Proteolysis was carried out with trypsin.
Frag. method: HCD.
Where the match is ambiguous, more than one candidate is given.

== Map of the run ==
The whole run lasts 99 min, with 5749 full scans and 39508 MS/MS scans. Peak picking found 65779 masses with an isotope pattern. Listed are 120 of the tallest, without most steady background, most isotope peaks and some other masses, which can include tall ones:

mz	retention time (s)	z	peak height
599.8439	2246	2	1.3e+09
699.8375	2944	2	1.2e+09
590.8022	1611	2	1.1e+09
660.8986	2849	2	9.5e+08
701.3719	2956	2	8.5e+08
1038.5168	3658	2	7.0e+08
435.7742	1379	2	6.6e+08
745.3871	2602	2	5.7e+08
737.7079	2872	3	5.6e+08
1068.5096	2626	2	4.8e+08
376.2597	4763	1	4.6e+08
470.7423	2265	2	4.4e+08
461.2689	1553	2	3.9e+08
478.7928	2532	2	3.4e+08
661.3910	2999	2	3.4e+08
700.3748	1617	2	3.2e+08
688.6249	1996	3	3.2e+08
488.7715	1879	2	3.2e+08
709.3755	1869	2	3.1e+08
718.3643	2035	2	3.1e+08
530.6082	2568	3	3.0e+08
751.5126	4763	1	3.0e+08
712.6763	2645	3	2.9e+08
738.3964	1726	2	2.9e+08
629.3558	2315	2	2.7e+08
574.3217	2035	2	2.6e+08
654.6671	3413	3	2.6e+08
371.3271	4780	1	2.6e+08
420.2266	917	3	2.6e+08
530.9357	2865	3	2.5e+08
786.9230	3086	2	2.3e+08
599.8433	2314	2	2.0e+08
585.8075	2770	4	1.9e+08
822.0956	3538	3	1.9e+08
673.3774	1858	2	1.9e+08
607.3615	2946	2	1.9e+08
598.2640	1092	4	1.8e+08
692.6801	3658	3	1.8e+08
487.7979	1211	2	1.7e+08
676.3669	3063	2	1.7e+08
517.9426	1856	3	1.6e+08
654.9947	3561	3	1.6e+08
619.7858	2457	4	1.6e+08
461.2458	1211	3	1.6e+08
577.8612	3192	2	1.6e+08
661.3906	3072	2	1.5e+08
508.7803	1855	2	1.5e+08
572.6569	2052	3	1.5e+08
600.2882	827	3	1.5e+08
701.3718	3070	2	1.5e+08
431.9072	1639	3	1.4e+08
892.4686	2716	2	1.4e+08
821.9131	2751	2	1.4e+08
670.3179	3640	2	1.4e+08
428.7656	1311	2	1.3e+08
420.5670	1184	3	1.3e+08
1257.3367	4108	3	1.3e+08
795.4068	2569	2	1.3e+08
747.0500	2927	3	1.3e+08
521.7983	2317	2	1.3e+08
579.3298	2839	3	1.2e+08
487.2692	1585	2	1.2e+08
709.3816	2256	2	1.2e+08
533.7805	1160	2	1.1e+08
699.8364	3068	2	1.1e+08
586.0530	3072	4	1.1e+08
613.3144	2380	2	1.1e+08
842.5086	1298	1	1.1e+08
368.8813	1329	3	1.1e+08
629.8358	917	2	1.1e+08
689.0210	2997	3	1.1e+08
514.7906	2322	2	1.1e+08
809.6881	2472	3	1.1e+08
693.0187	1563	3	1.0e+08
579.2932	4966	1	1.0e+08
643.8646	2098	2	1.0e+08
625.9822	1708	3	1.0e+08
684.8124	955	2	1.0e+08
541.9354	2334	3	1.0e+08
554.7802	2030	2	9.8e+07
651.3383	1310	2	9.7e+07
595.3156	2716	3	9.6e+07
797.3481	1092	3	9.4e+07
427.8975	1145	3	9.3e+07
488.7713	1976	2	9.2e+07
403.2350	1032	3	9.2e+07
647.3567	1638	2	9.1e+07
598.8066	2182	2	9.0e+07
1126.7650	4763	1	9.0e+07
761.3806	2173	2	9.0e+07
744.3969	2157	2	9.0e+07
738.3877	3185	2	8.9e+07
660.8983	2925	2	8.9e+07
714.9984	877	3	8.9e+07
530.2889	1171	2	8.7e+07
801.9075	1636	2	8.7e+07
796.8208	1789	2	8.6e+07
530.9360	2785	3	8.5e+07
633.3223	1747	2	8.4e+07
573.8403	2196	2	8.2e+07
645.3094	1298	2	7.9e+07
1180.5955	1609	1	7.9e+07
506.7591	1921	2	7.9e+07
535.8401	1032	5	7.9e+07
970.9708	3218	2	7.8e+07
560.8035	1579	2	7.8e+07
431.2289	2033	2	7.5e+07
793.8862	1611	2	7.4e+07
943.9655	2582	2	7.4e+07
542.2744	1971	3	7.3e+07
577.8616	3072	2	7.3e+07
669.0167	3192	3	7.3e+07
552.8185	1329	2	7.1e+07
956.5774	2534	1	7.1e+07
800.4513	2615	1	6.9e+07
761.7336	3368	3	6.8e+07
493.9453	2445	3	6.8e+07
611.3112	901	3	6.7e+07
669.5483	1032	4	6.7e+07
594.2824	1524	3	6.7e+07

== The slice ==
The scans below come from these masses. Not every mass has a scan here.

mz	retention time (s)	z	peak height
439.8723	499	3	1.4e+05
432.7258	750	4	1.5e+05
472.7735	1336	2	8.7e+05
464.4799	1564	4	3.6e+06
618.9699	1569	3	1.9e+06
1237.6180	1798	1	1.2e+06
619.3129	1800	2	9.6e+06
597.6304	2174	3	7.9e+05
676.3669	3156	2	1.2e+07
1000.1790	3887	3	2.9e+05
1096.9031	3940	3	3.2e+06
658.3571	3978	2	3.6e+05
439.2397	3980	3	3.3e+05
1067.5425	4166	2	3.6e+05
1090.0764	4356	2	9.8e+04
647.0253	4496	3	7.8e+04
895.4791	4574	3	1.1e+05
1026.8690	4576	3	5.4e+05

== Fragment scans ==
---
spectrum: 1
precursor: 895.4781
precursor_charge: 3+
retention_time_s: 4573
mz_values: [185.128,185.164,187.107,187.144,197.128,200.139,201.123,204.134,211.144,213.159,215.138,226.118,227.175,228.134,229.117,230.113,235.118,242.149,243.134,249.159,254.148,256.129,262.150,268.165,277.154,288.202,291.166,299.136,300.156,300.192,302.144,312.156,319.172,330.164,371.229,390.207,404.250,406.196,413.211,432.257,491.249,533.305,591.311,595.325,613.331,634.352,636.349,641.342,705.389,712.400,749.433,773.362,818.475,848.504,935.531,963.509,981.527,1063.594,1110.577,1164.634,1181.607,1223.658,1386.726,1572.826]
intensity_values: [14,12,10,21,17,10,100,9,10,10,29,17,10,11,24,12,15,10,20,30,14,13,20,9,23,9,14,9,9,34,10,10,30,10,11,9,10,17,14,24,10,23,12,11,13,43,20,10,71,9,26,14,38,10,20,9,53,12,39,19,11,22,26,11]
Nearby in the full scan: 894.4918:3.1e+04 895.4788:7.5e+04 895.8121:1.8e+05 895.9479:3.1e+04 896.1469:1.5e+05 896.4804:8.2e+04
Best candidate: TVVAGGGAVESALSVYLEYLATTLGSR [99%]
Fragment matches:
185.128  AL internal
187.107  SV internal
187.144  TL-CO internal
197.128  TL-H2O internal
201.123  b2
215.138  TL internal
228.134  VAG internal
229.117  VE internal
243.134  LE internal
249.159  YL-CO internal
262.150  y2
277.154  YL internal
300.156  AVE internal
300.192  b3
302.144  y3-NH3
319.172  y3
371.229  b4
406.196  YLE internal
432.257  y4
533.305  y5
595.325  b8-H2O
613.331  b8
634.352  y6
705.389  y7
712.400  b9
818.475  y8
981.527  y9
1110.577  y10
1181.607  b14-H2O
1223.658  y11
1386.726  y12
1572.826  y14

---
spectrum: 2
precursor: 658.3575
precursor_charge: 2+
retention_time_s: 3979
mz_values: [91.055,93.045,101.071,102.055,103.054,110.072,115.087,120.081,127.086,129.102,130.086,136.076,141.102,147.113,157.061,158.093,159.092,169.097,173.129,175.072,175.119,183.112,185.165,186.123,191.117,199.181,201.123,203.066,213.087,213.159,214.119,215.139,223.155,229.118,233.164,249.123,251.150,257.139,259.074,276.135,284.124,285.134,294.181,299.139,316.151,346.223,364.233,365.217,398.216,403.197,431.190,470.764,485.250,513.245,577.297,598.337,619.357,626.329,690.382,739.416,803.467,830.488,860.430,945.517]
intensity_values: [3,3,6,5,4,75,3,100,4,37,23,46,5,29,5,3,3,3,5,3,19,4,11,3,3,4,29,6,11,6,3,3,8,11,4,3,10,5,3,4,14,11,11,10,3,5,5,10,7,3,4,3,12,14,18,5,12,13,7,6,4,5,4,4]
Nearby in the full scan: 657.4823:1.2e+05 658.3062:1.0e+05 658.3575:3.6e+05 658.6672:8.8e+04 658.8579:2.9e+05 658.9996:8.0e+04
Best candidate: DLFHLLPDAFK [99%]
Fragment matches:
110.072  Imm-H
120.081  Imm-F
129.102  y1-H2O
130.086  y1-NH3
147.113  y1
201.123  a2
213.087  PD internal
223.155  HL-CO internal
229.118  b2
251.150  HL internal
257.139  FH-CO internal
284.124  PDA internal
285.134  FH internal
294.181  y2
364.233  HLL internal
365.217  y3
398.216  LFH internal
431.190  PDAF internal
470.764  y8++
485.250  a4
513.245  b4
577.297  y5
598.337  a5
626.329  b5
690.382  y6
739.416  b6
803.467  y7

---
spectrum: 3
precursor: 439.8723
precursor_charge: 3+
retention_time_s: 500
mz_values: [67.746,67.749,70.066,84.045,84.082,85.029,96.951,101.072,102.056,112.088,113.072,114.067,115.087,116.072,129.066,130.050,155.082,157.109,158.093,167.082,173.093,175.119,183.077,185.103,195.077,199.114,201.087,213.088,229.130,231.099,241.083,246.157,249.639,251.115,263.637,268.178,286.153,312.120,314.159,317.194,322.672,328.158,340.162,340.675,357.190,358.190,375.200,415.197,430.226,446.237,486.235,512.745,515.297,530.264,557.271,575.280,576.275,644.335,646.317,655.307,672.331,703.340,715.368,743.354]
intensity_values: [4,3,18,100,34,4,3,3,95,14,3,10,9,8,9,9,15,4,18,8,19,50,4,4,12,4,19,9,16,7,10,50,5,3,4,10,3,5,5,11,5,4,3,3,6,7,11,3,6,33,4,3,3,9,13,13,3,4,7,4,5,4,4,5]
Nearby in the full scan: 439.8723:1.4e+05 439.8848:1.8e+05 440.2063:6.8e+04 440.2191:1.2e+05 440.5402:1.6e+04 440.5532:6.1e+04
Best candidate: EEAEREQEAAR [99%]
Fragment matches:
84.045  Imm-E-H2O
101.072  Imm-Q
102.056  a1
112.088  Imm-R-NH3
157.109  y1-H2O
158.093  y1-NH3
173.093  EA-CO internal
175.119  y1
183.077  EA-H2O internal
201.087  EA internal
229.130  y2-NH3
231.099  a2
241.083  b2-H2O
246.157  y2
286.153  ER internal
312.120  b3-H2O
317.194  y3
357.190  AER internal
415.197  ERE internal
430.226  y7++
446.237  y4
486.235  y8-NH3++
530.264  y9++
557.271  y5-NH3
703.340  y6

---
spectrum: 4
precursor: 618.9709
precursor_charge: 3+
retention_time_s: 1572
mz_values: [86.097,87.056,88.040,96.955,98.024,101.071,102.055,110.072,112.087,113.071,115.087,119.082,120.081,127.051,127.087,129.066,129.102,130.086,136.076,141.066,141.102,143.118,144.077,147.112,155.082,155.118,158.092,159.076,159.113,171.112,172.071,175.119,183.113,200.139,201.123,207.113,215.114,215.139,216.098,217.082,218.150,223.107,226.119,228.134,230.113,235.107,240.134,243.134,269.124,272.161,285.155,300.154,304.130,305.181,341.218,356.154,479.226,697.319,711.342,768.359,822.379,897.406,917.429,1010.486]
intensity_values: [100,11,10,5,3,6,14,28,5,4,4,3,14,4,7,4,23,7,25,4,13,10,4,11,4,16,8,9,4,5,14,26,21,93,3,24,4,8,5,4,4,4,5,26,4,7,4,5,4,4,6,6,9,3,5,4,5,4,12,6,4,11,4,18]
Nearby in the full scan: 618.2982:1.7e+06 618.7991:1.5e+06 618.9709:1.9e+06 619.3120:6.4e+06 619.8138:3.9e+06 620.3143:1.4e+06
Best candidate: SFSVPGNHLGQQSHGFR [60%]
Fragment matches:
86.097  Imm-L/I
87.056  Imm-N
101.071  Imm-Q
110.072  Imm-H
112.087  Imm-R-NH3
120.081  Imm-F
158.092  y1-NH3
175.119  y1
207.113  a2
235.107  b2
269.124  PGN internal
304.130  b3-H2O

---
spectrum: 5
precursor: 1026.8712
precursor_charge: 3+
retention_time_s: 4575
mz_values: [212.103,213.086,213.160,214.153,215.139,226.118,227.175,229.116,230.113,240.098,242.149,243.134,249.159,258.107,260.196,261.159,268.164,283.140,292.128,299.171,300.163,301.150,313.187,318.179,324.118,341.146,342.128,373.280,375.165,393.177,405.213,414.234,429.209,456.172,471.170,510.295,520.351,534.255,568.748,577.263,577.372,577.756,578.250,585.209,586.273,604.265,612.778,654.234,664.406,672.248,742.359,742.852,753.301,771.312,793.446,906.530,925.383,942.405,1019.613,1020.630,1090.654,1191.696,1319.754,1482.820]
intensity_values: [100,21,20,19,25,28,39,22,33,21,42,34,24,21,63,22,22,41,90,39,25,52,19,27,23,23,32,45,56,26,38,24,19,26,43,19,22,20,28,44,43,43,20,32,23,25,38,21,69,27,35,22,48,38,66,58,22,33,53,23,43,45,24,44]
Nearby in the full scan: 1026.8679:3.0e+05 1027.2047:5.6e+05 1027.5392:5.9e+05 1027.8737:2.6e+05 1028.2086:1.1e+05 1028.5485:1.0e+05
Best candidate: NPEDESVK(carb)QTAQLIYQTALLESGFLLK [90%]
Fragment matches:
212.103  b2
214.153  QL-CO internal
215.139  LE-CO internal
227.175  LI internal
230.113  QT internal
242.149  QL internal
243.134  LE internal
260.196  y2
261.159  FL internal
283.140  QTA-H2O internal
292.128  YQ internal
301.150  QTA internal
313.187  AQL internal
318.179  GFL internal
324.118  b3-NH3
341.146  b3
342.128  PED internal
373.280  y3
375.165  YQT-H2O internal
393.177  YQT internal
405.213  IYQ internal
414.234  TAQL internal
429.209  QTAQ internal
456.172  b4
471.170  PEDE internal
520.351  y4
577.263  b10-H2O++
577.372  y5
577.756  b10-NH3++
585.209  b5
586.273  b10++
612.778  b11-H2O++
654.234  b6-H2O
664.406  y6
672.248  b6
742.359  b13++
753.301  b7-H2O
771.312  b7
793.446  y7
906.530  y8
925.383  b8-NH3
942.405  b8
1019.613  y9
1090.654  y10
1191.696  y11
1319.754  y12
1482.820  y13

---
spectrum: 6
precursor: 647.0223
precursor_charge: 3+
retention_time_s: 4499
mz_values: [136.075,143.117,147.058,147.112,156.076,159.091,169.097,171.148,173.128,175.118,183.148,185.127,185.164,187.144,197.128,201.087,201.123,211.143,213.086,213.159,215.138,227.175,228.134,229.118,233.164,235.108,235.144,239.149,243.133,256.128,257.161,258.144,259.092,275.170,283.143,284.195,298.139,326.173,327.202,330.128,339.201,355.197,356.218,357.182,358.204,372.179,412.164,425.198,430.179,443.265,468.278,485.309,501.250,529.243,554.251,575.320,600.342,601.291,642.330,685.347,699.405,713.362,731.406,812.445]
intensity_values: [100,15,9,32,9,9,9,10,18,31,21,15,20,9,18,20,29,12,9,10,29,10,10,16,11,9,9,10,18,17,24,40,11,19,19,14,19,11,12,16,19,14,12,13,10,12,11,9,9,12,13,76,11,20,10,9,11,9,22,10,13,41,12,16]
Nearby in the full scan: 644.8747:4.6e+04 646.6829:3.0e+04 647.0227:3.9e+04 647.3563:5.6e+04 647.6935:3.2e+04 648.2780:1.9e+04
Best candidate: C(pam)PSAVLAVLDSLVDPLQK [70%]
Fragment matches:
147.058  a1
147.112  y1
256.128  PSA internal
257.161  y2-H2O
258.144  y2-NH3
275.170  y2
284.195  AVL internal
326.173  DPL internal
339.201  PLQ internal
355.197  PSAV internal
412.164  b4-H2O
430.179  b4
468.278  y4-NH3
485.309  y4
501.250  a5
529.243  b5
600.342  y5
642.330  b6
699.405  y6
713.362  b7
812.445  b8

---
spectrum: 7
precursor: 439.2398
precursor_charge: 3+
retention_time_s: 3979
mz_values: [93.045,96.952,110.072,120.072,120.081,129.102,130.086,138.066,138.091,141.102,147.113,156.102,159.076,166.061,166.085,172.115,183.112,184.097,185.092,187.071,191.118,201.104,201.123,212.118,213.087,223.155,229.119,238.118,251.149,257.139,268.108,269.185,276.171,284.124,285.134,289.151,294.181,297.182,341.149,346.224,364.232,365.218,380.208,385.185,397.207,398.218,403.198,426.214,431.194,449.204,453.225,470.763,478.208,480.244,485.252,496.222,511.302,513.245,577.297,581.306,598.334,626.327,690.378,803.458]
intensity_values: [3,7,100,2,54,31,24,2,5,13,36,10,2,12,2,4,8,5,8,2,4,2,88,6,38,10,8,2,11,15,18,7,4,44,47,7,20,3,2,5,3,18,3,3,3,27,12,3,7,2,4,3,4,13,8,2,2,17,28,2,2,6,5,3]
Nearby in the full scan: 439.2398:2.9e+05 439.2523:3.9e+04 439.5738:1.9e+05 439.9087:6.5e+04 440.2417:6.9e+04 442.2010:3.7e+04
Same neutral mass as scan 2, in a different charge state and at about the same time. Recurring here: that scan's b5, y1, y2, y3, y5, y6, y7 and y8++.
Best candidate: DLFHLLPDAFK [99%]
Fragment matches:
110.072  Imm-H
120.081  Imm-F
129.102  y1-H2O
130.086  y1-NH3
147.113  y1
159.076  DA-CO internal
183.112  y3++
185.092  PD-CO internal
187.071  DA internal
201.123  a2
213.087  PD internal
223.155  HL-CO internal
229.119  b2
251.149  HL internal
257.139  FH-CO internal
276.171  y2-H2O
284.124  PDA internal
285.134  FH internal
289.151  y5++
294.181  y2
364.232  HLL internal
365.218  y3
397.207  LPDA internal
398.218  LFH internal
431.194  PDAF internal
470.763  y8++
480.244  y4
485.252  a4
511.302  LFHL internal
513.245  b4
577.297  y5
598.334  a5
626.327  b5
690.378  y6
803.458  y7

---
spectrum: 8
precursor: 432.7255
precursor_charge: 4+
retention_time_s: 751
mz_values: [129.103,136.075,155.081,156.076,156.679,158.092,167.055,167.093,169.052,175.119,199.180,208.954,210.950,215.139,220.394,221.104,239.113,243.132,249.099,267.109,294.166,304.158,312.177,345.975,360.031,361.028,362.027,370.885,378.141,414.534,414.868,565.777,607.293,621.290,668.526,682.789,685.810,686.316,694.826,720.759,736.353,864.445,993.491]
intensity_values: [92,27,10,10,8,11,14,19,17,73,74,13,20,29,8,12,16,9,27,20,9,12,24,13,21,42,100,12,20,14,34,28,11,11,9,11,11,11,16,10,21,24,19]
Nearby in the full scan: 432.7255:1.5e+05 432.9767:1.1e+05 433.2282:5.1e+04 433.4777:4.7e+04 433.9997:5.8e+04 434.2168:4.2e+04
Best candidate: ILLEEHEKETH(cam)HR [70%]
Fragment matches:
158.092  y1-NH3
175.119  y1
199.180  a2
294.166  y2-H2O
304.158  y4++
312.177  y2
565.777  y8++
621.290  y9-H2O++
685.810  y10-H2O++
686.316  y10-NH3++
694.826  y10++
736.353  y5
864.445  b7
993.491  y7

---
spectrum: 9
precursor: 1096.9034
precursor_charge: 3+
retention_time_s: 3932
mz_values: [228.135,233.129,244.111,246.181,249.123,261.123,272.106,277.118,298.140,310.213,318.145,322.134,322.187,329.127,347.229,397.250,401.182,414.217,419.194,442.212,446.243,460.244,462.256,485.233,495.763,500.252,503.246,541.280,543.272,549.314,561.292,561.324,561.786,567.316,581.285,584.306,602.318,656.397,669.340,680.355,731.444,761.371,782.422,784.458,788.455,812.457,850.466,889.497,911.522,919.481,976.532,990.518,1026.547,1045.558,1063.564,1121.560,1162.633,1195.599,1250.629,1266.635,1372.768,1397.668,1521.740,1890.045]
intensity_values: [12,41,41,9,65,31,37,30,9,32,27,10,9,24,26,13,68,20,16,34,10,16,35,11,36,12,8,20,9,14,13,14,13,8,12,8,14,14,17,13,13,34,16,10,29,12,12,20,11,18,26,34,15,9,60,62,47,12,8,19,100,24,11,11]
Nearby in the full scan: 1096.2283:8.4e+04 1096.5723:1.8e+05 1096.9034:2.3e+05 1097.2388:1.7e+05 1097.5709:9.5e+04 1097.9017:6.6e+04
Best candidate: unassigned

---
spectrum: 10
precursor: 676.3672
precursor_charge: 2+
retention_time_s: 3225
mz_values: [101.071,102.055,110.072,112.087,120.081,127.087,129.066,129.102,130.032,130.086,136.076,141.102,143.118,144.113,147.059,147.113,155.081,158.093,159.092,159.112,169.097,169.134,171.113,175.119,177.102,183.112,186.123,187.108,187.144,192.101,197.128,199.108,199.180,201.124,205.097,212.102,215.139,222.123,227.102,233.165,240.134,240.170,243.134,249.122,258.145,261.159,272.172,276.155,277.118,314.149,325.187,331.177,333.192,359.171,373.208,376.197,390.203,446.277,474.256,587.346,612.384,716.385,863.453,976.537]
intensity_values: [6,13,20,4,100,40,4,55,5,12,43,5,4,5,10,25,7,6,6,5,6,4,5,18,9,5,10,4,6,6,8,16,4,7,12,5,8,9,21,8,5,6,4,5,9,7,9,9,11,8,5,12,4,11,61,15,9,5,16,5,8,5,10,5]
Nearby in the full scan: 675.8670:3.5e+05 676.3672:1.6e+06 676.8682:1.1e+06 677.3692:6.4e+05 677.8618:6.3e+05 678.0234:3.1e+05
Best candidate: YTDAELLLLSGR as its M+1 isotope [30%] / TLRFISEVEEK as its M+1 isotope [20%]
Different peptides fit this precursor.
Fragment matches, assuming the first:
102.055  Imm-E
112.087  Imm-R-NH3
136.076  Imm-Y
158.093  y1-NH3
175.119  y1

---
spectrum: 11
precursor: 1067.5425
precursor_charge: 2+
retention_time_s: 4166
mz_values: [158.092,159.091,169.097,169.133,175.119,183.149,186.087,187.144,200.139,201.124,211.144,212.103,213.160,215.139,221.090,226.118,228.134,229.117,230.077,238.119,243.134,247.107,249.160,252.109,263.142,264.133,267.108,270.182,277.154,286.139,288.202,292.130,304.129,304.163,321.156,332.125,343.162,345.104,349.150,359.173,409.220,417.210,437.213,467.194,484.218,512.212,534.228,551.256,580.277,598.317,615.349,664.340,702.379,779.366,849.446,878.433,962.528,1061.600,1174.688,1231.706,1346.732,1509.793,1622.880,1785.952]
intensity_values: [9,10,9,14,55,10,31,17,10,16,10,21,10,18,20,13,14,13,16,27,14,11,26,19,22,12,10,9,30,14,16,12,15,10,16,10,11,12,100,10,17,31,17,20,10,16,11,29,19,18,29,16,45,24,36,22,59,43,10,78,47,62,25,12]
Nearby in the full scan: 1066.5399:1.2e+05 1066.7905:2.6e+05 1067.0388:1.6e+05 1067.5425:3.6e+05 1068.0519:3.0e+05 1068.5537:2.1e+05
Best candidate: YGQYLYDGLVLFSPTIER [99%]
Fragment matches:
158.092  y1-NH3
175.119  y1
186.087  GQ internal
187.144  TI-CO internal
213.160  LV internal
215.139  TI internal
221.090  b2
243.134  IE internal
249.160  YL-CO internal
264.133  QY-CO internal
270.182  GLV internal
277.154  YL internal
286.139  DGL internal
292.130  QY internal
304.163  y2
321.156  a3
332.125  b3-NH3
349.150  b3
484.218  a4
512.212  b4
598.317  y5-NH3
615.349  y5
702.379  y6
849.446  y7
962.528  y8
1061.600  y9
1174.688  y10
1231.706  y11
1346.732  y12
1509.793  y13
1622.880  y14
1785.952  y15

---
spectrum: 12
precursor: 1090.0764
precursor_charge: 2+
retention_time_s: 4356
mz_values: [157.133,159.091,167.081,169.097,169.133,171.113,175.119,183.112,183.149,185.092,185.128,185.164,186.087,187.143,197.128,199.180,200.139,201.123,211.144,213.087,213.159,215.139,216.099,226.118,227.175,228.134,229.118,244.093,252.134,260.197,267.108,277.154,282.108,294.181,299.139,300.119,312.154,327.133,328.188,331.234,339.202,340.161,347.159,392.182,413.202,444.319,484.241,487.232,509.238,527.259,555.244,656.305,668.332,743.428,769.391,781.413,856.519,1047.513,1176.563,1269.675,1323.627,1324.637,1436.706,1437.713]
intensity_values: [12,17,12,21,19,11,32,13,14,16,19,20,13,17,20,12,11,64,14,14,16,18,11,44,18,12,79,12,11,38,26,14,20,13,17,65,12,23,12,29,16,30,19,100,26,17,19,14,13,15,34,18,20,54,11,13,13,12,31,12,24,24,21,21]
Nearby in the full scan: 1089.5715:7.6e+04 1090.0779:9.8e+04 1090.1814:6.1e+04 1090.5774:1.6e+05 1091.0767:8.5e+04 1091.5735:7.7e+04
Best candidate: DIYYLLEHEFLPSDLALK [90%]
Fragment matches:
201.123  a2
229.118  b2
260.197  y2
282.108  PSD-H2O internal
300.119  PSD internal
331.234  y3
392.182  b3
413.202  LPSD internal
444.319  y4
484.241  PSDLA internal
509.238  LEHE internal
527.259  HEFL internal
555.244  b4
668.332  b5
743.428  y7
781.413  b6
856.519  y8
1047.513  b8
1176.563  b9
1269.675  y11
1323.627  b10
1324.637  b10 M+1
1436.706  b11
1437.713  b11 M+1

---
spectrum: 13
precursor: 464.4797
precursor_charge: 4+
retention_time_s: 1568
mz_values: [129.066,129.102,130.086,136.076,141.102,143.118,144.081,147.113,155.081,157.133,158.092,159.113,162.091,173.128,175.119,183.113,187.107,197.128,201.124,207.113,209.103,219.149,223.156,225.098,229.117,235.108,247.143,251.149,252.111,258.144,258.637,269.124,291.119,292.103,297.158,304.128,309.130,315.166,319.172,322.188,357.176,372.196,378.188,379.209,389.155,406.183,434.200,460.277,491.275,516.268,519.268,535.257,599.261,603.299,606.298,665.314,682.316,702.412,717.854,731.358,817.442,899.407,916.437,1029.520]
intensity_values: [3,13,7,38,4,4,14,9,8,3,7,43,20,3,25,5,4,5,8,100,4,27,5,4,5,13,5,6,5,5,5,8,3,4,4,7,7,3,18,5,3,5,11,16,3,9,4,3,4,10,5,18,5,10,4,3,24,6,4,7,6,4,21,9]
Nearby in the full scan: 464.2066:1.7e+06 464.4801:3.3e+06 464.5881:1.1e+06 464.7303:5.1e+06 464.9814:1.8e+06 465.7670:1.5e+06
Best candidate: SFSVPGNHLGQQSHGFR [99%]
Fragment matches:
158.092  y1-NH3
175.119  y1
207.113  a2
235.108  b2
258.637  y4++
269.124  PGN internal
304.128  b3-H2O
309.130  GNH internal
322.188  y2
357.176  y6-H2O++
379.209  y3
406.183  PGNH internal
516.268  y4
519.268  PGNHL internal
603.299  y5
717.854  y13++
731.358  y6
899.407  y8-NH3
916.437  y8
1029.520  y9

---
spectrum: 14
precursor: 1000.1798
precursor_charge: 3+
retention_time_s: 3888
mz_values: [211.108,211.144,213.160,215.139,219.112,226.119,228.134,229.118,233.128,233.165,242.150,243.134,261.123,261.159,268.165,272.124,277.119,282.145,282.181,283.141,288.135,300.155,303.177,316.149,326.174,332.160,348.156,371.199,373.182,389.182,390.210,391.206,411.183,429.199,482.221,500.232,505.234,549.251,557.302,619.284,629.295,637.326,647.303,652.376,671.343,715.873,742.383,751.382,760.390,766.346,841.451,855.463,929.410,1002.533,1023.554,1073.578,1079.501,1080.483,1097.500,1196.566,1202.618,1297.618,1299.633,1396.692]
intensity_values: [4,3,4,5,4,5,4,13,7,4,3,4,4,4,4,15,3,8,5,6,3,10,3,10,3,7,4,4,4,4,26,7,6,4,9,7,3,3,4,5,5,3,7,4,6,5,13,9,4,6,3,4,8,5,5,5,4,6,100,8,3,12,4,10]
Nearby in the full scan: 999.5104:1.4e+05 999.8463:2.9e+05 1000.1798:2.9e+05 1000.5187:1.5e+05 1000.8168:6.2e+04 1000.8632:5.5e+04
Best candidate: EIAEAFLSTTIKNAVITVPAYFNDSQR [90%]
Fragment matches:
213.160  VI internal
215.139  a2
219.112  AF internal
233.165  FL-CO internal
243.134  b2
261.159  FL internal
268.165  VPA internal
272.124  AEA internal
303.177  y2
332.160  PAY internal
348.156  EAF internal
373.182  y3-NH3
390.210  y3
505.234  y4
549.251  y9++
619.284  y5
766.346  y6
929.410  y7
1079.501  y9-H2O
1080.483  y9-NH3
1097.500  y9
1196.566  y10
1297.618  y11

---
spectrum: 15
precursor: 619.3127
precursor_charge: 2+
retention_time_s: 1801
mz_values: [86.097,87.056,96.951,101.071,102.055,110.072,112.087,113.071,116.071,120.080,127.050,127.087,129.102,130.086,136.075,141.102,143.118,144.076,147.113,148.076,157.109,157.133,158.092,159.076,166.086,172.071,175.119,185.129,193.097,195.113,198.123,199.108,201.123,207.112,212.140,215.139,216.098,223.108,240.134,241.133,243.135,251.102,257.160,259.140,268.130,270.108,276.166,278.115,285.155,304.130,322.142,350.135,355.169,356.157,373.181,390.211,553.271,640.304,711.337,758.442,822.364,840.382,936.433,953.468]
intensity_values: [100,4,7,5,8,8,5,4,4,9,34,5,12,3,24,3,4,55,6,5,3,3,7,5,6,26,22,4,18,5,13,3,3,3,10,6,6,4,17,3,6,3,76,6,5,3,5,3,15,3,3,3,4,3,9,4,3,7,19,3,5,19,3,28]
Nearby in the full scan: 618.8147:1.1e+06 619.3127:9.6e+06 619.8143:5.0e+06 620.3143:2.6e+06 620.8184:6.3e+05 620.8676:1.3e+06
Best candidate: (cam)-NILEASYNTR [90%]
Fragment matches:
86.097  Imm-L/I
87.056  Imm-N
102.055  Imm-E
112.087  Imm-R-NH3
136.075  Imm-Y
144.076  a1
157.109  y1-H2O
158.092  y1-NH3
159.076  AS internal
172.071  b1
175.119  y1
215.139  LE-CO internal
216.098  NT internal
223.108  SY-CO internal
243.135  LE internal
251.102  SY internal
257.160  a2
259.140  y2-NH3
268.130  b2-NH3
276.166  y2
278.115  YN internal
285.155  b2
373.181  y3-NH3
390.211  y3
553.271  y4
640.304  y5
711.337  y6
840.382  y7
936.433  y8-NH3
953.468  y8

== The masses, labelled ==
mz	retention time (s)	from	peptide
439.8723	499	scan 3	EEAEREQEAAR
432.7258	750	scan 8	ILLEEHEKETH(cam)HR (uncertain)
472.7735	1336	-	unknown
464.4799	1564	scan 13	SFSVPGNHLGQQSHGFR
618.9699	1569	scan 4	SFSVPGNHLGQQSHGFR (uncertain)
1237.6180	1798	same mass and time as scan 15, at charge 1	(cam)-NILEASYNTR
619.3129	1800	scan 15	(cam)-NILEASYNTR
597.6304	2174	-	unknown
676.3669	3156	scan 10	YTDAELLLLSGR as its M+1 isotope (only a guess)
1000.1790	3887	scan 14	EIAEAFLSTTIKNAVITVPAYFNDSQR
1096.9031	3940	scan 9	unknown
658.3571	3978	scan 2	DLFHLLPDAFK
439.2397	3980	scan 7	DLFHLLPDAFK
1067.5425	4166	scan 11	YGQYLYDGLVLFSPTIER
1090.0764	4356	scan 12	DIYYLLEHEFLPSDLALK
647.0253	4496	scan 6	C(pam)PSAVLAVLDSLVDPLQK (uncertain)
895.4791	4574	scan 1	TVVAGGGAVESALSVYLEYLATTLGSR
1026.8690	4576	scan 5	NPEDESVK(carb)QTAQLIYQTALLESGFLLK